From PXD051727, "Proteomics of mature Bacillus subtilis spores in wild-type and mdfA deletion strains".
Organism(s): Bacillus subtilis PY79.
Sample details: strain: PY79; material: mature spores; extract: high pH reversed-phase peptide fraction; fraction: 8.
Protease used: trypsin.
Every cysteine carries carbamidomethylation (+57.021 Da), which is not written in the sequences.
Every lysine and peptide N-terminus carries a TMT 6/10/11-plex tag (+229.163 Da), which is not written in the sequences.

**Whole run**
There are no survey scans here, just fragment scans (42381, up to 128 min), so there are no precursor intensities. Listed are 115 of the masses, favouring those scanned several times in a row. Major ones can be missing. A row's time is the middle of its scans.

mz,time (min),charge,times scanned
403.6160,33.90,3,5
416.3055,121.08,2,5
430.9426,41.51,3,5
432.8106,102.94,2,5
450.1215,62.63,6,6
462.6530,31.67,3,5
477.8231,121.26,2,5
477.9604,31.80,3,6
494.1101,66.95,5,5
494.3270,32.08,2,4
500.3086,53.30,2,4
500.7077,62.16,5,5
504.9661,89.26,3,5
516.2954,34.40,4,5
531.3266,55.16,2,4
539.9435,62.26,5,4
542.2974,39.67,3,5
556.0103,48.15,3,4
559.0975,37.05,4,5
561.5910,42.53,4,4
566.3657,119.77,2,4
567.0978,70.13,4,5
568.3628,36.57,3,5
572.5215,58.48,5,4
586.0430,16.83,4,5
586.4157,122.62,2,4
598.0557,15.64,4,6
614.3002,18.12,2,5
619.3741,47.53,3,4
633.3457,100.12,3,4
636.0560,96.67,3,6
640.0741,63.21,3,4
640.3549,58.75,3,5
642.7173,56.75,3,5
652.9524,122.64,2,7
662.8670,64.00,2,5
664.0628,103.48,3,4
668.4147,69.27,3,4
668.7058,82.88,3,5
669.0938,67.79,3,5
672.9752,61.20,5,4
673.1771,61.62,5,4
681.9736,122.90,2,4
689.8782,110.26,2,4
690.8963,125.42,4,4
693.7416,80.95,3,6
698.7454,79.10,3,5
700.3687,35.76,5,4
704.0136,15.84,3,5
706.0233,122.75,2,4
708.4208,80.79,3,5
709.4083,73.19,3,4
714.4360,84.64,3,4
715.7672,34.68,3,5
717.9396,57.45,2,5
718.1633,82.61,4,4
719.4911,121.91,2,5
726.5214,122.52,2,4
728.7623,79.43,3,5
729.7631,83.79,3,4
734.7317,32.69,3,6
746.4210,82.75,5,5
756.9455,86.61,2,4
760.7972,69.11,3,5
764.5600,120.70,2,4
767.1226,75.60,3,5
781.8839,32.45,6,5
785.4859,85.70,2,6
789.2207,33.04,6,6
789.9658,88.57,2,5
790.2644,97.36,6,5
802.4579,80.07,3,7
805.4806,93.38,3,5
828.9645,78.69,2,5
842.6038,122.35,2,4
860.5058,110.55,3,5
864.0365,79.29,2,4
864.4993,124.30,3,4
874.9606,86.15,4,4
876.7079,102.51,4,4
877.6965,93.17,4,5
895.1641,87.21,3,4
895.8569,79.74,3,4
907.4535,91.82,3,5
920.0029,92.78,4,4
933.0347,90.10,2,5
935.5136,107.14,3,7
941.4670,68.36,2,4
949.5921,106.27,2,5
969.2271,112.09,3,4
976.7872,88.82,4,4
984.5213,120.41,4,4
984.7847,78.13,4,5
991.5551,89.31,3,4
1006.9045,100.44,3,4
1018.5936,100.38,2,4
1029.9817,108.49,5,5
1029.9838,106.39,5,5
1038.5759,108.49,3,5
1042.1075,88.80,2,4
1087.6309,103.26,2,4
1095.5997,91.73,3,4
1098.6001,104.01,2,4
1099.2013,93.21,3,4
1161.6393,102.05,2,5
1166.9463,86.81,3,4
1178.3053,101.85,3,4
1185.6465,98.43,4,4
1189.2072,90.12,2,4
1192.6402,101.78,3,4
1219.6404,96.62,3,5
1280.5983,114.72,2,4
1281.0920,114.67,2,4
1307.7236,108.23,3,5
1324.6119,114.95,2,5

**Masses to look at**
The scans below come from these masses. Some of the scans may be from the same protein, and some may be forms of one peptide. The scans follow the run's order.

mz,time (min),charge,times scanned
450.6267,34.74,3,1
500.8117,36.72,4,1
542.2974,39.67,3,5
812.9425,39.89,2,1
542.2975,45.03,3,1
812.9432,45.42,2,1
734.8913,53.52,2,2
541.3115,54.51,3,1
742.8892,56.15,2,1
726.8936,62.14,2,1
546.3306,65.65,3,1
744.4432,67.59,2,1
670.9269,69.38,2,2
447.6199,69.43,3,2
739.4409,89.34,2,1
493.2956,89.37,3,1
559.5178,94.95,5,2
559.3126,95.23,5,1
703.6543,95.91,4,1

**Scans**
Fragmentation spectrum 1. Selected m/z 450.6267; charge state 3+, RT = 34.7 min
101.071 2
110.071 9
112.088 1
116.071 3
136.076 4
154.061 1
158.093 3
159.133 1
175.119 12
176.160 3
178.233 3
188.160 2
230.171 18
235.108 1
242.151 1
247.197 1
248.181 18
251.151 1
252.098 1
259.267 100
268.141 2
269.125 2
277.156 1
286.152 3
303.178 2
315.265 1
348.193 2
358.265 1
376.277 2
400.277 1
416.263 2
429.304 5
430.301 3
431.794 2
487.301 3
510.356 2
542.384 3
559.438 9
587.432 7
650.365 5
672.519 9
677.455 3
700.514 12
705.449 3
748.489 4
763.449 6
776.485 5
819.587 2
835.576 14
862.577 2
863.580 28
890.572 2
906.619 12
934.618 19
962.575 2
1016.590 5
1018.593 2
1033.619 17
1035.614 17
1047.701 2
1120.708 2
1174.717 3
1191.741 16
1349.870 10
Sequences that fit: {"KIYAIQR": "99%"}
Ions assigned:
- b3, 863.580
- b4, 934.618
- tag ion, 230.171
- a3, 835.576
- a4, 906.619
- y1, 175.119
- b2, 700.514
- prec, 1349.870
- a2, 672.519
- a1, 559.438
- b1, 587.432
- y6, 763.449
- y5, 650.365
- imm. Y, 136.076
- y2-NH3, 286.152
- y1-NH3, 158.093
- y4, 487.301
- int(IYA), 348.193
- b5, 1047.701
- imm. Q, 101.071
- y2, 303.178
- y3, 416.263
- imm. R-NH3, 112.088

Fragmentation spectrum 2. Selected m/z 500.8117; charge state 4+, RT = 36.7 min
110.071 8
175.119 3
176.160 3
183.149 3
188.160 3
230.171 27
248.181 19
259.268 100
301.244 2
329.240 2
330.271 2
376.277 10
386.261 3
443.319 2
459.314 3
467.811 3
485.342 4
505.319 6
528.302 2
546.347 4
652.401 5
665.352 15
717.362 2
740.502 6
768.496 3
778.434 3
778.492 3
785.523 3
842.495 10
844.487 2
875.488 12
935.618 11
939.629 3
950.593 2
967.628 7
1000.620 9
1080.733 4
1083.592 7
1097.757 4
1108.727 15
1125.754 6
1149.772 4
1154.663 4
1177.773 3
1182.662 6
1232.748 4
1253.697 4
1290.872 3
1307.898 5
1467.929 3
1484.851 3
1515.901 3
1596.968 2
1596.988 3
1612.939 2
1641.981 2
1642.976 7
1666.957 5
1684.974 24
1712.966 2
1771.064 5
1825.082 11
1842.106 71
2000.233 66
Sequences that fit: {"VRPSVKPICEK": "99%"}
Ions assigned:
- prec, 2000.233
- tag ion, 230.171
- b6-NH3, 1108.727
- y3, 665.352
- y5, 875.488
- y1, 376.277
- prec^2, 1000.620
- y2, 505.319
- a5, 740.502
- b6, 1125.754
- b4-NH3, 652.401
- y6, 1232.748
- a6, 1097.757
- b2, 485.342
- y9, 1515.901
- b5, 768.496
- y4, 778.434
- b1, 329.240
- a1, 301.244

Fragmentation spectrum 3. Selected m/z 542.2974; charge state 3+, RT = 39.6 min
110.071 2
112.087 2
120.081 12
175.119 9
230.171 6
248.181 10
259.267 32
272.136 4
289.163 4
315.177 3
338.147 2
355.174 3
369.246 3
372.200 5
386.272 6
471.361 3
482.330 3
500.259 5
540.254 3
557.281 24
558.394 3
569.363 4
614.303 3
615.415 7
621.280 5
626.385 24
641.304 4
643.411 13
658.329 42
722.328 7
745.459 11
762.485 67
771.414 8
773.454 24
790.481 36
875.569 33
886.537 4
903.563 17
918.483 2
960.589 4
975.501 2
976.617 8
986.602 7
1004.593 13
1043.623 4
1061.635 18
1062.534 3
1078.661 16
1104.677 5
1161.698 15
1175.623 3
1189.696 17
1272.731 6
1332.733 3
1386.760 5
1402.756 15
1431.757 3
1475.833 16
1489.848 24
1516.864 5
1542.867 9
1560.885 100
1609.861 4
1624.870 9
Sequences that fit: {"RISGFITGQM[Oxidation]NR": "99%"}
Ions assigned:
- a5, 762.485
- y6-CH4SO, 658.329
- b5, 790.481
- a6, 875.569
- y5-CH4SO, 557.281
- b5-NH3, 773.454
- b4-NH3, 626.385
- b8, 1061.635
- b9, 1189.696
- b6, 903.563
- a9, 1161.698
- b4, 643.411
- imm. F, 120.081
- y1, 175.119
- y7-CH4SO, 771.414
- a4, 615.415
- y6, 722.328
- b7-H2O, 986.602
- b1, 386.272
- b10-CH4SO, 1272.731
- tag ion, 230.171
- y3-CH4SO, 372.200
- y5, 621.280
- y4-CH4SO, 500.259
- y2, 289.163
- b3-NH3, 569.363
- y2-NH3, 272.136
- b6-NH3, 886.537
- b8-H2O, 1043.623
- y10-CH4SO, 1062.534
- a3, 558.394
- b2-NH3, 482.330
- y11-CH4SO, 1175.623
- a2, 471.361
- y8-CH4SO, 918.483
- y9-CH4SO, 975.501
- imm. R-NH3, 112.087

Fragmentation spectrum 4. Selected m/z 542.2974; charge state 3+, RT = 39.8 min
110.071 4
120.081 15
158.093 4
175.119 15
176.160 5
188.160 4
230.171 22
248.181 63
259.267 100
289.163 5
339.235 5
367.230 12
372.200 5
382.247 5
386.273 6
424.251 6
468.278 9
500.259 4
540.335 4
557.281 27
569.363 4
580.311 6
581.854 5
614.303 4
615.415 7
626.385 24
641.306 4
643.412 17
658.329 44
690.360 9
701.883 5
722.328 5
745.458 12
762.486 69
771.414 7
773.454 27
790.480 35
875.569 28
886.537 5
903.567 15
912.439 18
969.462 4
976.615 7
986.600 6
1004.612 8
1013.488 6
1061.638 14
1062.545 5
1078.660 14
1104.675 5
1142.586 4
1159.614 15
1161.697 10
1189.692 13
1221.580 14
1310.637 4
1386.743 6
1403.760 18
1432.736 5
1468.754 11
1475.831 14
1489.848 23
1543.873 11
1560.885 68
The same precursor as scan 3 and at about the same time. Recurring here: that scan's b4, b5, b6, b8, b9, y1, y2 and y6.
Sequences that fit: {"RISGFITGQM[Oxidation]NR": "99%"}
Ions assigned:
- a5, 762.486
- y6-CH4SO, 658.329
- b5, 790.480
- a6, 875.569
- y5-CH4SO, 557.281
- b5-NH3, 773.454
- b4-NH3, 626.385
- tag ion, 230.171
- b4, 643.412
- imm. F, 120.081
- y1, 175.119
- b6, 903.567
- b8, 1061.638
- b9, 1189.692
- a9, 1161.697
- b7, 1004.612
- a4, 615.415
- y7-CH4SO, 771.414
- a7, 976.615
- b7-H2O, 986.600
- b1, 386.273
- y3-CH4SO, 372.200
- y6, 722.328
- y2, 289.163
- b6-NH3, 886.537
- y4-CH4SO, 500.259
- y1-NH3, 158.093
- b3-NH3, 569.363

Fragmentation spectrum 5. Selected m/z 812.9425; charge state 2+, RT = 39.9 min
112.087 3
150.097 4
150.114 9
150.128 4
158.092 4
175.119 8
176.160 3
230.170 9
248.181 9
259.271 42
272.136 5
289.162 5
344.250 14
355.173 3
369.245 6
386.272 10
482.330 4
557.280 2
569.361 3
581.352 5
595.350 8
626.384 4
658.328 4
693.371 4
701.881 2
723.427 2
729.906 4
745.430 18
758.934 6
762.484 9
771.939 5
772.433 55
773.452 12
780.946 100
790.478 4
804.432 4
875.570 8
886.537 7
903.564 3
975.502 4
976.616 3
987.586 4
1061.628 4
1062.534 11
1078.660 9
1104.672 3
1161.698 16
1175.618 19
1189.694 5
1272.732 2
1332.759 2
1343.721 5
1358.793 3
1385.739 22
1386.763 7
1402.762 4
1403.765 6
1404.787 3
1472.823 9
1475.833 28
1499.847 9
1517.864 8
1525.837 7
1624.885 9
The same neutral mass as scan 3, at another charge and at about the same time. Shared peaks include scan 3's b1, b5, b6, b8, b9, y1 and y2.
Sequences that fit: {"RISGFITGQM[Oxidation]NR": "99%"}
Ions assigned:
- prec-CH4SO^2, 780.946
- y11-CH4SO, 1175.618
- a9, 1161.698
- b5-NH3, 773.452
- y10-CH4SO, 1062.534
- b1, 386.272
- prec, 1624.885
- a5, 762.484
- tag ion, 230.170
- b9^2, 595.350
- a6, 875.570
- y1, 175.119
- b11-CH4SO, 1386.763
- b6-NH3, 886.537
- y2-NH3, 272.136
- b9, 1189.694
- y2, 289.162
- b4-NH3, 626.384
- prec-NH3^2, 804.432
- b5, 790.478
- b8, 1061.628
- y1-NH3, 158.092
- y9-CH4SO, 975.502
- b2-NH3, 482.330
- y6-CH4SO, 658.328
- b7-NH3, 987.586
- b6, 903.564
- b3-NH3, 569.361
- imm. R-NH3, 112.087
- y5-CH4SO, 557.280
- b10-CH4SO, 1272.732

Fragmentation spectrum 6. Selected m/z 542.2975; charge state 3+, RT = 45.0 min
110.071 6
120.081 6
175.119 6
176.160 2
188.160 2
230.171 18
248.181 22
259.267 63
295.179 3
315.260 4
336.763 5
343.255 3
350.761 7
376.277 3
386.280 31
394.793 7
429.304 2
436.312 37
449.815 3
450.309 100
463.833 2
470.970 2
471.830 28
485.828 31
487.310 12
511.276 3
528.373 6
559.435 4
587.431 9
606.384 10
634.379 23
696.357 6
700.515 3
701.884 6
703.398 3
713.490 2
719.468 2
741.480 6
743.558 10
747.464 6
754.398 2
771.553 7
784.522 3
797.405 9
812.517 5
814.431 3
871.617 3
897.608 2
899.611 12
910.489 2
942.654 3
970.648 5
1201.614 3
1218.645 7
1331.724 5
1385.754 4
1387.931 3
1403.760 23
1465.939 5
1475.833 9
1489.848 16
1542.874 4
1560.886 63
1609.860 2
Sequences that fit: {"ISGFITGQM[Oxidation]NRR": "90%"}
Ions assigned:
- b4, 634.379
- tag ion, 230.171
- b3, 487.310
- a4, 606.384
- y11-CH4SO, 1218.645
- b5, 747.464
- imm. F, 120.081
- y1, 175.119
- a1, 315.260
- b1, 343.255
- y7-CH4SO, 814.431
- a5, 719.468

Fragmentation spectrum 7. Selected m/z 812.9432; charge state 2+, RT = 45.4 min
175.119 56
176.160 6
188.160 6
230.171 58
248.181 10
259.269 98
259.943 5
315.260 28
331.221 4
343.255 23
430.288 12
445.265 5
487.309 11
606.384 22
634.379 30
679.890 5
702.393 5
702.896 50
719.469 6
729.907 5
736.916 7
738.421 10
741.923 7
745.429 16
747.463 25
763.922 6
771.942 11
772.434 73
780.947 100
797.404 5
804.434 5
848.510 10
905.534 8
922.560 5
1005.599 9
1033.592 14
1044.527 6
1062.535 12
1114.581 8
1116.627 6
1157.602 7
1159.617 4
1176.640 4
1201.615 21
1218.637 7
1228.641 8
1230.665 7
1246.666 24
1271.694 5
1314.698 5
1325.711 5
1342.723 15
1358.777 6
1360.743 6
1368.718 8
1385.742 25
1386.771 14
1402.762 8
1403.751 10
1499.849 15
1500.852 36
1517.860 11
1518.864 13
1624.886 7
Same neutral mass as scan 6, in a different charge state and at about the same time. Recurring here: scan 6's b1, b3, b4, b5 and y1.
Sequences that fit: {"ISGFITGQM[Oxidation]NRR": "99%"}
Ions assigned:
- prec-CH4SO^2, 780.947
- tag ion, 230.171
- y1, 175.119
- b4, 634.379
- a1, 315.260
- b5, 747.463
- b1, 343.255
- a4, 606.384
- b8, 1033.592
- b11-CH4SO, 1386.771
- b2, 430.288
- b3, 487.309
- b6, 848.510
- a8, 1005.599
- b7, 905.534
- y11-CH4SO, 1218.637
- prec, 1624.886
- b10-CH4SO, 1230.665
- b9-CH4SO, 1116.627
- a5, 719.469
- prec-NH3^2, 804.434
- y3, 445.265
- y2, 331.221

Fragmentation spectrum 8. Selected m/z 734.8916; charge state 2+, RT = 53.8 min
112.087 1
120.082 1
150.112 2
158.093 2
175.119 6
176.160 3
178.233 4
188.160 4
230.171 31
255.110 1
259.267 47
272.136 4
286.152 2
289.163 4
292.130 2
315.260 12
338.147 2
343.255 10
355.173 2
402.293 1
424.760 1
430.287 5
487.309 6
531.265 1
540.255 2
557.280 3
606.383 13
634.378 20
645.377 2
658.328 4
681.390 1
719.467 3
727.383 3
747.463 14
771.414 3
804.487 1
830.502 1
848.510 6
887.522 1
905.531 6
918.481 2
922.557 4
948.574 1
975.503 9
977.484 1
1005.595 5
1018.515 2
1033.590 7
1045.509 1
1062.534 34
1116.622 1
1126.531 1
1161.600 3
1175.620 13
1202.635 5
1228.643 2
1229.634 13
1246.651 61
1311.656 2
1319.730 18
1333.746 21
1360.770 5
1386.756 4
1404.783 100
Compared with scan 3, the neutral mass is about 156.10 Da lighter. The peaks in common include scan 3's y1 and y2. Shifted by that mass: scan 3's b4 to 487.309 (b3 here), b5 to 634.378 (b4 here), b6 to 747.463 (b5 here), b8 to 905.531 (b7 here), b9 to 1033.590 (b8 here).
Sequences that fit: {"ISGFITGQM[Oxidation]NR": "99%"}
Ions assigned:
- y10-CH4SO, 1062.534
- tag ion, 230.171
- b4, 634.378
- b5, 747.463
- a4, 606.383
- a1, 315.260
- b1, 343.255
- y9-CH4SO, 975.503
- b8, 1033.590
- b6, 848.510
- y1, 175.119
- b3, 487.309
- b7, 905.531
- a8, 1005.595
- b2, 430.287
- y2-NH3, 272.136
- y6-CH4SO, 658.328
- y2, 289.163
- a5, 719.467
- y7-CH4SO, 771.414
- y5-CH4SO, 557.280
- y1-NH3, 158.093
- y8-CH4SO, 918.481
- b7-H2O, 887.522
- b9-CH4SO, 1116.622
- b6-H2O, 830.502
- a2, 402.293
- imm. F, 120.082
- imm. R-NH3, 112.087
- y10, 1126.531

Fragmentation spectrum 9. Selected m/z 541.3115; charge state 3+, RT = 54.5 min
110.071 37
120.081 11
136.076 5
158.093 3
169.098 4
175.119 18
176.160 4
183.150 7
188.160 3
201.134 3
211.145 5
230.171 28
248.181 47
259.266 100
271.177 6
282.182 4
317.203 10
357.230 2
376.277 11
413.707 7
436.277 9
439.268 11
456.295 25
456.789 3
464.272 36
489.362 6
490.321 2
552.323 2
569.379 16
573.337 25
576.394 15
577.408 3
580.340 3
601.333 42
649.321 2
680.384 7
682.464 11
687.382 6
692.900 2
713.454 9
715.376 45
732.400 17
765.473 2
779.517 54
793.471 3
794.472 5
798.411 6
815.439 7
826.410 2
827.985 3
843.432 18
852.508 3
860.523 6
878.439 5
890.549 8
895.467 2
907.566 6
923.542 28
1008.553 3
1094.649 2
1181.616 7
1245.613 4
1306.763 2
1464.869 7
Sequences that fit: {"SFHNQPILPAIR": "90%"}
Ions assigned:
- y7, 779.517
- b4, 715.376
- b3, 601.333
- imm. H, 110.071
- b2, 464.272
- tag ion, 230.171
- y4, 456.295
- a3, 573.337
- b5, 843.432
- y1, 175.119
- y5, 569.379
- y4-NH3, 439.268
- imm. F, 120.081
- y6, 682.464
- b1, 317.203
- a2, 436.277
- y8-NH3, 890.549
- b5-NH3^2, 413.707
- a5, 815.439
- int(PI-CO), 183.150
- y2-NH3, 271.177
- a4, 687.382
- int(PI), 211.145
- int(LPA), 282.182
- int(PA), 169.098
- y1-NH3, 158.093
- b5-NH3, 826.410

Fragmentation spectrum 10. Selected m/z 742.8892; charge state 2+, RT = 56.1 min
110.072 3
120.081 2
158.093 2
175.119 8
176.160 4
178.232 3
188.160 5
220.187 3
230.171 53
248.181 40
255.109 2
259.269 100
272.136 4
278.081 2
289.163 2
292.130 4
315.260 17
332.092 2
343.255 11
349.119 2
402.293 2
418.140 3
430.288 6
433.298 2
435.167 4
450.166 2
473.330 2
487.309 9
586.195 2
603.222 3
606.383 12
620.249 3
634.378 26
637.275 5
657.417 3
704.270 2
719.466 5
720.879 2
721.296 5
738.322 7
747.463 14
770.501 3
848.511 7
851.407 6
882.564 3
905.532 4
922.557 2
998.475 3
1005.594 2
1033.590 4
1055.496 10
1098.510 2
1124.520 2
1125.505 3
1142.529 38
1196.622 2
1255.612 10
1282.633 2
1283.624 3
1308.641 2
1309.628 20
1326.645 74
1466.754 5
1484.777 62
Compared with scan 8, the neutral mass is about 16.00 Da heavier. Shared peaks include scan 8's b3, b4, b5, b6, b7, b8, y1 and y2. Shifted by that mass: that scan's y10 to 1142.529.
Sequences that fit: {"ISGFITGQM[Dioxidation]NR": "90%"}
Ions assigned:
- prec, 1484.777
- tag ion, 230.171
- y10, 1142.529
- b4, 634.378
- a1, 315.260
- b5, 747.463
- a4, 606.383
- b1, 343.255
- y9, 1055.496
- b3, 487.309
- y1, 175.119
- b6, 848.511
- y6, 738.322
- b2, 430.288
- y7, 851.407
- y5, 637.275
- y6-NH3, 721.296
- a5, 719.466
- b7, 905.532
- int(SGF), 292.130
- b8, 1033.590
- y2-NH3, 272.136
- y3-NH3, 435.167
- y8, 998.475
- y10-NH3, 1125.505
- y5-NH3, 620.249
- y1-NH3, 158.093
- imm. F, 120.081
- a8, 1005.594
- int(TGQM[Dioxidation]), 450.166
- y2, 289.163
- a2, 402.293
- int(GQM[Dioxidation]), 349.119
- b9, 1196.622
- y10-H2O, 1124.520

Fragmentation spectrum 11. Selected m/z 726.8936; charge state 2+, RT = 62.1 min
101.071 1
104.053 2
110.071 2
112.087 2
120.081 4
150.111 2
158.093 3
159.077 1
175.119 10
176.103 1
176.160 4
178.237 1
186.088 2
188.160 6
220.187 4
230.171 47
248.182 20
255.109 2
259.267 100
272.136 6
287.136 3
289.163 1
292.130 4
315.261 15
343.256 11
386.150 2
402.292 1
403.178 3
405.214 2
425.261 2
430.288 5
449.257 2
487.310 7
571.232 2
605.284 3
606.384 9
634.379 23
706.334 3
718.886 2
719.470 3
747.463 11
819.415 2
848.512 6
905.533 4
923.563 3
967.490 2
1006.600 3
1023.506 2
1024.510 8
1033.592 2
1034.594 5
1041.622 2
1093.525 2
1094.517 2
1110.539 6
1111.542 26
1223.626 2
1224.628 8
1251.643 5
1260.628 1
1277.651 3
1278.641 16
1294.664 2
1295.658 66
Against scan 8, the neutral mass is about 16.00 Da lighter. The peaks in common include that scan's b3, b4, b5, b6, b7, b8, y1 and y2. Shifted by that mass: that scan's y10 to 1110.539.
Sequences that fit: {"ISGFITGQMNR": "99%"}
Ions assigned:
- tag ion, 230.171
- b4, 634.379
- a1, 315.261
- b5, 747.463
- b1, 343.256
- y1, 175.119
- a4, 606.384
- b3, 487.310
- y10, 1110.539
- b6, 848.512
- y2-NH3, 272.136
- b2, 430.288
- int(SGF), 292.130
- b7, 905.533
- imm. F, 120.081
- y3-NH3, 403.178
- int(TGQ), 287.136
- a5, 719.470
- y1-NH3, 158.093
- y6, 706.334
- y5, 605.284
- y7, 819.415
- y9, 1023.506
- b8, 1033.592
- imm. M, 104.053
- imm. R-NH3, 112.087
- int(SGFI), 405.214
- imm. Q, 101.071
- y2, 289.163
- a2, 402.292

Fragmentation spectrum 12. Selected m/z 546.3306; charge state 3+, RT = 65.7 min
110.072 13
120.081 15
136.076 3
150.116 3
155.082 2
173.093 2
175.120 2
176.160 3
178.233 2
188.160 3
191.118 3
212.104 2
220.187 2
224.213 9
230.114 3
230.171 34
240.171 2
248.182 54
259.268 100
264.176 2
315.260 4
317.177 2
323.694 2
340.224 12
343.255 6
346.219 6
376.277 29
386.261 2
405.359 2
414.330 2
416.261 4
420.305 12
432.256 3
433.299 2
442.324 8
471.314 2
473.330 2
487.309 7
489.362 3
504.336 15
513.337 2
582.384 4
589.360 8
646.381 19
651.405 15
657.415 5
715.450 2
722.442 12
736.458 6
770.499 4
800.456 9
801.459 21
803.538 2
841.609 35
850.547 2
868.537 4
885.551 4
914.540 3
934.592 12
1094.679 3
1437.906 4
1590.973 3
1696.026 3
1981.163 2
Sequences that fit: {"IVM[Oxidation]GPGIAFQK with an M+2 precursor": "99%"}
Ions assigned:
- tag ion, 230.171
- y1, 376.277
- b6 M+1, 801.459
- b4, 646.381
- y3, 651.405
- y2, 504.336
- imm. F, 120.081
- y4, 722.442
- b6, 800.456
- b3, 589.360
- b2, 442.324
- y2-NH3, 487.309
- b1, 343.255
- b6-CH4SO, 736.458
- a1, 315.260
- b4-CH4SO, 582.384
- a2, 414.330
- int(GPG), 212.104

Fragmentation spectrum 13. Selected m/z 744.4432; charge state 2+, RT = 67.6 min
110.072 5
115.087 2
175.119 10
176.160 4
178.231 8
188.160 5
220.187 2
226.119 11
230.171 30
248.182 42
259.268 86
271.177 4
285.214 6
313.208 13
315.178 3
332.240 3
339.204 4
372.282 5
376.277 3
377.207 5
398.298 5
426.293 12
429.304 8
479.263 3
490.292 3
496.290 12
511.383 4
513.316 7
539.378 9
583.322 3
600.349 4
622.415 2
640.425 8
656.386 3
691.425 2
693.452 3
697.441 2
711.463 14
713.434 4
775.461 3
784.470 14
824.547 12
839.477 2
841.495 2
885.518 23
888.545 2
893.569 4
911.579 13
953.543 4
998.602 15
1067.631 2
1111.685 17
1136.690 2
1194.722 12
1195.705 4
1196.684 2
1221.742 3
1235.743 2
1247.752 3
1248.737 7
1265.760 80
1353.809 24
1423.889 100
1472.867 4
Sequences that fit: {"M[Oxidation]LITALSPQIR": "99%"}
Ions assigned:
- tag ion, 230.171
- y8, 885.518
- y10, 1111.685
- y9, 998.602
- y7, 784.470
- b5-CH4SO, 711.463
- b7-CH4SO, 911.579
- b2-CH4SO, 426.293
- b6-CH4SO, 824.547
- y4-NH3, 496.290
- y1, 175.119
- b3-CH4SO, 539.378
- b4-CH4SO, 640.425
- y4, 513.316
- b1, 377.207
- y6, 713.434
- y2-NH3, 271.177
- y5, 600.349
- b5, 775.461
- y5-NH3, 583.322
- b2, 490.292
- b6, 888.545
- b9-CH4SO, 1136.690

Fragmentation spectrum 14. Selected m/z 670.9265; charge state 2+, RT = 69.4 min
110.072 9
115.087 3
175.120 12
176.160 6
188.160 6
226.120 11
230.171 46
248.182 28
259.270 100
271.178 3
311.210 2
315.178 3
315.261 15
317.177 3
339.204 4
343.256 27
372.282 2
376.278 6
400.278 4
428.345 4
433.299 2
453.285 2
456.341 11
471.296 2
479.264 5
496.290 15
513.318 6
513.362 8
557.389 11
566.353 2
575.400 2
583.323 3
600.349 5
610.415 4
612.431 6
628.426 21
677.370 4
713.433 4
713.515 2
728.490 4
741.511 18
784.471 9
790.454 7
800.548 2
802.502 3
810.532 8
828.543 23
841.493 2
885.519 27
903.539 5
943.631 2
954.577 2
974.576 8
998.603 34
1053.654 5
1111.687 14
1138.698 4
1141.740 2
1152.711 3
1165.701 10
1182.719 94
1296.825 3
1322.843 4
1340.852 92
Compared with scan 13, this peptide measures about 147.03 Da lighter. Shared peaks include scan 13's y1, y4, y5, y6, y7, y8 and y9. Moved by the same mass: scan 13's b2 to 343.256 (b1 here), b5 to 628.426 (b4 here), b6 to 741.511 (b5 here).
Sequences that fit: {"LITALSPQIR": "99%"}
Ions assigned:
- prec, 1340.852
- tag ion, 230.171
- y9, 998.603
- y8, 885.519
- b1, 343.256
- b6, 828.543
- b4, 628.426
- b5, 741.511
- a1, 315.261
- y4-NH3, 496.290
- y1, 175.120
- b2, 456.341
- b3, 557.389
- y7, 784.471
- b6-H2O, 810.532
- y4, 513.318
- b8, 1053.654
- y5, 600.349
- y6, 713.433
- int(PQI), 339.204
- b4-H2O, 610.415
- a2, 428.345
- y2-NH3, 271.178
- y5-NH3, 583.323
- a6, 800.548
- a5, 713.515

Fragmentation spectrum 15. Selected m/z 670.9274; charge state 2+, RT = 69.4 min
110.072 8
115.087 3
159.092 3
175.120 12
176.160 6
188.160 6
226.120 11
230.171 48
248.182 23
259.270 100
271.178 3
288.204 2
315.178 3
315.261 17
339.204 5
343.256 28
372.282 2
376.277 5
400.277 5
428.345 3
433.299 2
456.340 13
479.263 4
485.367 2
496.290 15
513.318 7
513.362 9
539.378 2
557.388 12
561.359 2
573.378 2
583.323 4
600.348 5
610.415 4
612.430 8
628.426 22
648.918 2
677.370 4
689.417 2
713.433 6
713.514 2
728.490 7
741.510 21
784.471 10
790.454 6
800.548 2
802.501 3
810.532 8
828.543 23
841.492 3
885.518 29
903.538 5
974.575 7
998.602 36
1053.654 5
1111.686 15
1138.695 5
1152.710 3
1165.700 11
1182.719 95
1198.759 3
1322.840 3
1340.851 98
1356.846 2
The same precursor as scan 14 and at about the same time. Recurring here: that scan's b8, y1, y4, y5, y6, y7, y8 and y9.
Sequences that fit: {"LITALSPQIR": "99%"}
Ions assigned:
- prec, 1340.851
- tag ion, 230.171
- y9, 998.602
- y8, 885.518
- b1, 343.256
- b6, 828.543
- b4, 628.426
- b5, 741.510
- a1, 315.261
- y4-NH3, 496.290
- b2, 456.340
- y1, 175.120
- b3, 557.388
- y7, 784.471
- b6-H2O, 810.532
- y4, 513.318
- y6, 713.433
- b8, 1053.654
- y5, 600.348
- int(PQI), 339.204
- y5-NH3, 583.323
- b4-H2O, 610.415
- a2, 428.345
- y2-NH3, 271.178
- a5, 713.514
- b3-H2O, 539.378
- a6, 800.548
- y2, 288.204

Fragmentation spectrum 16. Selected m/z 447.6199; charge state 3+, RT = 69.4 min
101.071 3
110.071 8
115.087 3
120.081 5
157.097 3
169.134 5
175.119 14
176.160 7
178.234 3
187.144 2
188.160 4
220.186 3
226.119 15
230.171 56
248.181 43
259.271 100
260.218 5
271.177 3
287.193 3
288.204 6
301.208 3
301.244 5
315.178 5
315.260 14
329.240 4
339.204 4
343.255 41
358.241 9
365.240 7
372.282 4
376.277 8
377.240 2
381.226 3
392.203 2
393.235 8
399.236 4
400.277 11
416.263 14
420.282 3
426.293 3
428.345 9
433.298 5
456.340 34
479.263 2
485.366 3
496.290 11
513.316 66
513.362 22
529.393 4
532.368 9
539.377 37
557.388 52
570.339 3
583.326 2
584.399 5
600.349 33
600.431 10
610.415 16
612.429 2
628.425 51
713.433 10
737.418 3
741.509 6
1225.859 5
Same neutral mass as scan 14, at another charge and at about the same time. The peaks in common include that scan's b2, b3, b4, b5, y1, y4, y5 and y6.
Sequences that fit: {"LITALSPQIR": "99%"}
Ions assigned:
- y4, 513.316
- tag ion, 230.171
- b3, 557.388
- b4, 628.425
- b1, 343.255
- b3-H2O, 539.377
- b2, 456.340
- y5, 600.349
- b4-H2O, 610.415
- int(PQ), 226.119
- y3, 416.263
- y1, 175.119
- a1, 315.260
- y4-NH3, 496.290
- a4, 600.431
- y6, 713.433
- a2, 428.345
- b5, 741.509
- y2, 288.204
- y3-NH3, 399.236
- a3, 529.393
- int(PQI), 339.204
- imm. Q, 101.071
- y2-NH3, 271.177
- y5-NH3, 583.326

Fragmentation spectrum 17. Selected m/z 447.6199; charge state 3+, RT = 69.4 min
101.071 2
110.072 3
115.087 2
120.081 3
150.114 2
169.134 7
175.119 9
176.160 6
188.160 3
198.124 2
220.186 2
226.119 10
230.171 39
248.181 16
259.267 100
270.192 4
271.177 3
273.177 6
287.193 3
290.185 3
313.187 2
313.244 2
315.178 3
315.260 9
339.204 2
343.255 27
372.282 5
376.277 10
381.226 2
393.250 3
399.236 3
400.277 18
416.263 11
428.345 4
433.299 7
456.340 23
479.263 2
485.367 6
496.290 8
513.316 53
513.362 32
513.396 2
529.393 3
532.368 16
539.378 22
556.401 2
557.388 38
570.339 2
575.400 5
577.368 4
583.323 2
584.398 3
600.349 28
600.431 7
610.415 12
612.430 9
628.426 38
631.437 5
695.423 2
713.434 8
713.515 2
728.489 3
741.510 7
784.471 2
Same precursor as scan 16 and at about the same time. The peaks in common include scan 16's b3, b4, b5, y1, y3, y4, y5 and y6.
Sequences that fit: {"LITALSPQIR": "99%"}
Ions assigned:
- y4, 513.316
- tag ion, 230.171
- b4, 628.426
- b3, 557.388
- y5, 600.349
- b1, 343.255
- b2, 456.340
- b3-H2O, 539.378
- b4-H2O, 610.415
- y3, 416.263
- int(PQ), 226.119
- y1, 175.119
- a1, 315.260
- y4-NH3, 496.290
- y6, 713.434
- a4, 600.431
- b5, 741.510
- a2, 428.345
- y2-H2O, 270.192
- y3-NH3, 399.236
- a3, 529.393
- y2-NH3, 271.177
- y6-H2O, 695.423
- int(PQI), 339.204
- y7, 784.471
- y5-NH3, 583.323
- imm. Q, 101.071
- int(PQ-CO), 198.124
- a5, 713.515

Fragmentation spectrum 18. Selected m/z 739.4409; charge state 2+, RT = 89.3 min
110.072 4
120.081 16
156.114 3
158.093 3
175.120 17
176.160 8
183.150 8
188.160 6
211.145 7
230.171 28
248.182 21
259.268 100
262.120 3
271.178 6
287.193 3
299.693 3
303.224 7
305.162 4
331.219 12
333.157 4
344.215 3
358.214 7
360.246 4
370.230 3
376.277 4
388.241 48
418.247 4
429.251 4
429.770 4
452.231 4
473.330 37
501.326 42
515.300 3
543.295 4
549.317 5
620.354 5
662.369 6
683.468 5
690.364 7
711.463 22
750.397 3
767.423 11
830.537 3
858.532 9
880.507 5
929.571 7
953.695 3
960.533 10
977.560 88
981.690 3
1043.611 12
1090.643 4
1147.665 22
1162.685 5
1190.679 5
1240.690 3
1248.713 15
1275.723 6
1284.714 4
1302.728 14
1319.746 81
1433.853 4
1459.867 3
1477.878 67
Sequences that fit: {"TGIPIFAGGFIR": "99%"}
Ions assigned:
- y9, 977.560
- prec, 1477.878
- b2, 388.241
- b3, 501.326
- a3, 473.330
- tag ion, 230.171
- b5, 711.463
- y11, 1147.665
- y1, 175.120
- imm. F, 120.081
- b9, 1043.611
- b1, 331.219
- y7, 767.423
- y9-NH3, 960.533
- b6, 858.532
- int(IP-CO), 183.150
- b7, 929.571
- int(PIF), 358.214
- int(IP), 211.145
- a1, 303.224
- y2-NH3, 271.178
- a5, 683.468
- y6, 620.354
- b10, 1190.679
- y5, 549.317
- y8, 880.507
- a10, 1162.685
- int(FAGG), 333.157
- y10, 1090.643
- int(PIFA), 429.251
- a2, 360.246
- int(PIFAGG), 543.295
- y3-NH3, 418.247
- int(GGF), 262.120
- b2-H2O, 370.230
- y7-NH3, 750.397
- a6, 830.537
- y1-NH3, 158.093

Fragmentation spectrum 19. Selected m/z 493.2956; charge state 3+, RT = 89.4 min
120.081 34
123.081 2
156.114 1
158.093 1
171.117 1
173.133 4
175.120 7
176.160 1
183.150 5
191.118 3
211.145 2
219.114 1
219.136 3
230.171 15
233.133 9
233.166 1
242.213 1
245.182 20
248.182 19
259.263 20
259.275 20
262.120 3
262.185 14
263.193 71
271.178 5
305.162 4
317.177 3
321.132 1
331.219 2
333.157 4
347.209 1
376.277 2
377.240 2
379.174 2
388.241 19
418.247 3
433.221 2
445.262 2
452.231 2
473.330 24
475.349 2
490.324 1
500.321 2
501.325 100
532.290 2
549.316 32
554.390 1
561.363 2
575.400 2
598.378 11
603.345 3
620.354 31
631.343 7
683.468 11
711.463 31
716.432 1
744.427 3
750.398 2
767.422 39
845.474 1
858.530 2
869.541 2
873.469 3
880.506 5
Same neutral mass as scan 18, in a different charge state and at about the same time. The peaks in common include that scan's b3, b5, b6, y1, y5, y6, y7 and y8.
Sequences that fit: {"TGIPIFAGGFIR": "99%"}
Ions assigned:
- b3, 501.325
- y7, 767.422
- imm. F, 120.081
- y5, 549.316
- b5, 711.463
- y6, 620.354
- a3, 473.330
- b2, 388.241
- tag ion, 230.171
- a5, 683.468
- b4, 598.378
- y1, 175.120
- y8, 880.506
- int(IP-CO), 183.150
- y2-NH3, 271.178
- int(FAGG), 333.157
- int(GGF), 262.120
- int(FA-CO), 191.118
- y3-NH3, 418.247
- y5-NH3, 532.290
- y7-NH3, 750.398
- b1, 331.219
- int(IP), 211.145
- b6, 858.530
- y1-NH3, 158.093
- int(FA), 219.114

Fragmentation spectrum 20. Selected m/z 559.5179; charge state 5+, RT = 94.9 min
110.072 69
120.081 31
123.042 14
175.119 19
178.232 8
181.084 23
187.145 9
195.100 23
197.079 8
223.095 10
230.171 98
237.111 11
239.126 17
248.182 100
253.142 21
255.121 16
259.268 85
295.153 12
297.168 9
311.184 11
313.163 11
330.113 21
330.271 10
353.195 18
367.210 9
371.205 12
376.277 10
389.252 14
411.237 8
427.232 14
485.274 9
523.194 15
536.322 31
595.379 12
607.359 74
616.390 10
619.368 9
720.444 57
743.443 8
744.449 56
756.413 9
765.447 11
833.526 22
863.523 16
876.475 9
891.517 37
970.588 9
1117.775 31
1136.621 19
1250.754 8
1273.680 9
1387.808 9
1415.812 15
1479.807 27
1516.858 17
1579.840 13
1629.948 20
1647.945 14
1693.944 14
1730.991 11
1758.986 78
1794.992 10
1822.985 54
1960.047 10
Sequences that fit: {"QAMKPDTIHTLEHLLAFTIR": "90%"}
Ions assigned:
- tag ion, 230.171
- y5, 607.359
- imm. H, 110.072
- y6, 720.444
- imm. F, 120.081
- y4, 536.322
- y7, 833.526
- y1, 175.119
- y3, 389.252
- y8, 970.588

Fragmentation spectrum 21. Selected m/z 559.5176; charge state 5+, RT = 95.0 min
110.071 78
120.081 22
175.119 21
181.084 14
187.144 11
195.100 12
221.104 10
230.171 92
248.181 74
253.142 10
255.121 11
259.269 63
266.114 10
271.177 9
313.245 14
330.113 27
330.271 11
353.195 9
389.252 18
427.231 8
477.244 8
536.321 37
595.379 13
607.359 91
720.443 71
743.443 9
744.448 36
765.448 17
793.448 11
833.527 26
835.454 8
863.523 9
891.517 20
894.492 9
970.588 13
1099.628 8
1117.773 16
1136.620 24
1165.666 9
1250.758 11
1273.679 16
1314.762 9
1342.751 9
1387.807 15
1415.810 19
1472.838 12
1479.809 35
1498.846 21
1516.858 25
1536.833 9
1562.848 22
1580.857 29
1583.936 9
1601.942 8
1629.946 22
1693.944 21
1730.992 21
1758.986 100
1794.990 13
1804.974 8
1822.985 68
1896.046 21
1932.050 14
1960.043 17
The same precursor as scan 20 and at about the same time. The peaks in common include that scan's y1, y3, y4, y5, y6, y7 and y8.
Sequences that fit: {"QAMKPDTIHTLEHLLAFTIR": "90%"}
Ions assigned:
- tag ion, 230.171
- y5, 607.359
- imm. H, 110.071
- y6, 720.443
- y4, 536.321
- y7, 833.527
- imm. F, 120.081
- y1, 175.119
- y3, 389.252
- y8, 970.588
- y2-NH3, 271.177
- y9, 1099.628

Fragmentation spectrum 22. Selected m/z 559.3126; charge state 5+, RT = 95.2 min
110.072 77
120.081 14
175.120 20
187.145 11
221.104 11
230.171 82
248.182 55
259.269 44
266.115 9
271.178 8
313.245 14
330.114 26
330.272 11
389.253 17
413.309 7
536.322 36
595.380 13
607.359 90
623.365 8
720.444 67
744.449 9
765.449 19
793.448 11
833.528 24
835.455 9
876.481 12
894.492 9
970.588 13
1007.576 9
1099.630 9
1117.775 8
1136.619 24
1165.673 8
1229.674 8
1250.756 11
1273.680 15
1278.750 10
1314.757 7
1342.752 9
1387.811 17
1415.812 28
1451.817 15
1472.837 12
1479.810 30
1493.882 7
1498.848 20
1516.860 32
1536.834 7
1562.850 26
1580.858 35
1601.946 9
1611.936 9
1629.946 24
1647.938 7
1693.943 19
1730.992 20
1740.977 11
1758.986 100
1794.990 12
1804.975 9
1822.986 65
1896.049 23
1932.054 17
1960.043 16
Against scan 21, this peptide measures about 1.03 Da lighter. Shared peaks include scan 21's y1, y3, y4, y5, y6, y7, y8 and y9.
Sequences that fit: {"Q[Ammonia-loss]AM[Oxidation]KPDTIHTLEHLLAFTIR": "65%"}
Ions assigned:
- b12-CH4SO, 1758.986
- y5, 607.359
- tag ion, 230.171
- imm. H, 110.072
- y6, 720.444
- b12, 1822.986
- y4, 536.322
- b10, 1580.858
- b10-CH4SO, 1516.860
- b9, 1479.810
- b9-CH4SO, 1415.812
- b10-H2O, 1562.850
- y7, 833.528
- b11-CH4SO, 1629.946
- b13-CH4SO, 1896.049
- y1, 175.120
- b11, 1693.943
- a13, 1932.054
- y3, 389.253
- b13, 1960.043
- a9, 1451.817
- imm. F, 120.081
- y8, 970.588
- a12, 1794.990
- b8-CH4SO, 1278.750
- b8, 1342.752
- b12-H2O, 1804.975
- y9, 1099.630
- y2-NH3, 271.178
- b7-CH4SO, 1165.673
- b7, 1229.674
- y14-NH3, 1647.938
- a8, 1314.757

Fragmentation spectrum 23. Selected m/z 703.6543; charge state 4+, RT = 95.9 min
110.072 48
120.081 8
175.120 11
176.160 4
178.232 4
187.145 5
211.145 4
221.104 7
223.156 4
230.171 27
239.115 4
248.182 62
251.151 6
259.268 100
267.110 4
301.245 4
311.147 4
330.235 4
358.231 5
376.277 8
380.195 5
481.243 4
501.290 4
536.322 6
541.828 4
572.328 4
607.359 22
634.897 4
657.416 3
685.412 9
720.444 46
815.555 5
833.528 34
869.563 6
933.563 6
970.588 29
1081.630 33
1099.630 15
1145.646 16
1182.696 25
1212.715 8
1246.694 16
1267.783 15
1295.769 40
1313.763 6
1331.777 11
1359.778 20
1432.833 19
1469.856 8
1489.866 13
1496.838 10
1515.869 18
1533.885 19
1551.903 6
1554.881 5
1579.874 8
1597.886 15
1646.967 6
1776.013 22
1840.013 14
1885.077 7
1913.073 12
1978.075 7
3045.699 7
Sequences that fit: {"QAM[Oxidation]KPDTIHTLEHLLAFTIR with an M+2 precursor": "99%"}
Ions assigned:
- imm. H, 110.072
- y6, 720.444
- y7, 833.528
- y9-H2O, 1081.630
- y8, 970.588
- tag ion, 230.171
- b7-CH4SO, 1182.696
- y5, 607.359
- b12-CH4SO, 1776.013
- b8, 1359.778
- b10-CH4SO, 1533.885
- b9-CH4SO, 1432.833
- b6, 1145.646
- b7, 1246.694
- y9, 1099.630
- b10, 1597.886
- b12, 1840.013
- b13-CH4SO, 1913.073
- a8, 1331.777
- y1, 175.120
- b9, 1496.838
- b10-H2O, 1579.874
- imm. F, 120.081
- y10, 1212.715
- int(HT-H2O), 221.104
- b4-CH4SO, 869.563
- y4, 536.322
- y11, 1313.763
- b4, 933.563
- int(IH), 251.151
- b11-CH4SO, 1646.967
- int(LEH), 380.195
- b1, 358.231
- int(HT), 239.115
- int(EH), 267.110
- int(HTLE), 481.243
- a1, 330.235
- int(IH-CO), 223.156

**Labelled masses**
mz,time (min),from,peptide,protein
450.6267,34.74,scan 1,KIYAIQR,glpP
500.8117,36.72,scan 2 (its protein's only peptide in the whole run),VRPSVKPICEK,rpmJ (rests on one peptide)
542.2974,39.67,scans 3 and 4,RISGFITGQM[Oxidation]NR,yhcM
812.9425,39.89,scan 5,RISGFITGQM[Oxidation]NR,yhcM
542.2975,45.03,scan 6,ISGFITGQM[Oxidation]NRR,yhcM
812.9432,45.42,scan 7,ISGFITGQM[Oxidation]NRR,yhcM
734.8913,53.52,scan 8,ISGFITGQM[Oxidation]NR,yhcM
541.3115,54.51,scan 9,SFHNQPILPAIR,glpP
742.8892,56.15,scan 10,ISGFITGQM[Dioxidation]NR,yhcM
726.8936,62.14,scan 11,ISGFITGQMNR,yhcM
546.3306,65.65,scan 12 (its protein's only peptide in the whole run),IVM[Oxidation]GPGIAFQK with an M+2 precursor,sacT (rests on one peptide)
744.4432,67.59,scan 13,M[Oxidation]LITALSPQIR,yhcM
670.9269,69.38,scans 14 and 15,LITALSPQIR,yhcM
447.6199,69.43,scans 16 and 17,LITALSPQIR,yhcM
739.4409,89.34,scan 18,TGIPIFAGGFIR,glpP
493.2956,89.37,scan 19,TGIPIFAGGFIR,glpP
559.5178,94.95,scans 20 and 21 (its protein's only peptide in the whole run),QAMKPDTIHTLEHLLAFTIR,luxS (rests on one peptide)
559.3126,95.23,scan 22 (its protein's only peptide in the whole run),Q[Ammonia-loss]AM[Oxidation]KPDTIHTLEHLLAFTIR (uncertain),"luxS, if the peptide is right (rests on one peptide)"
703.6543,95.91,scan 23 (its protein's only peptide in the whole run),QAM[Oxidation]KPDTIHTLEHLLAFTIR with an M+2 precursor,luxS (rests on one peptide)

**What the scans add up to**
- Scans 1, 9, 18 and 19: 3 peptides of Glycerol uptake operon antiterminator regulatory protein (glpP, P30300). These scans cover residues 3-14, 98-104 and 146-157 of its 192 residues.
- Scans 3, 4, 5, 6, 7, 8, 10, 11, 13, 14, 15, 16 and 17: 5 peptides of Uncharacterized protein YhcM (yhcM, P54597). These scans cover residues 20-30 and 32-44 of its 151 residues.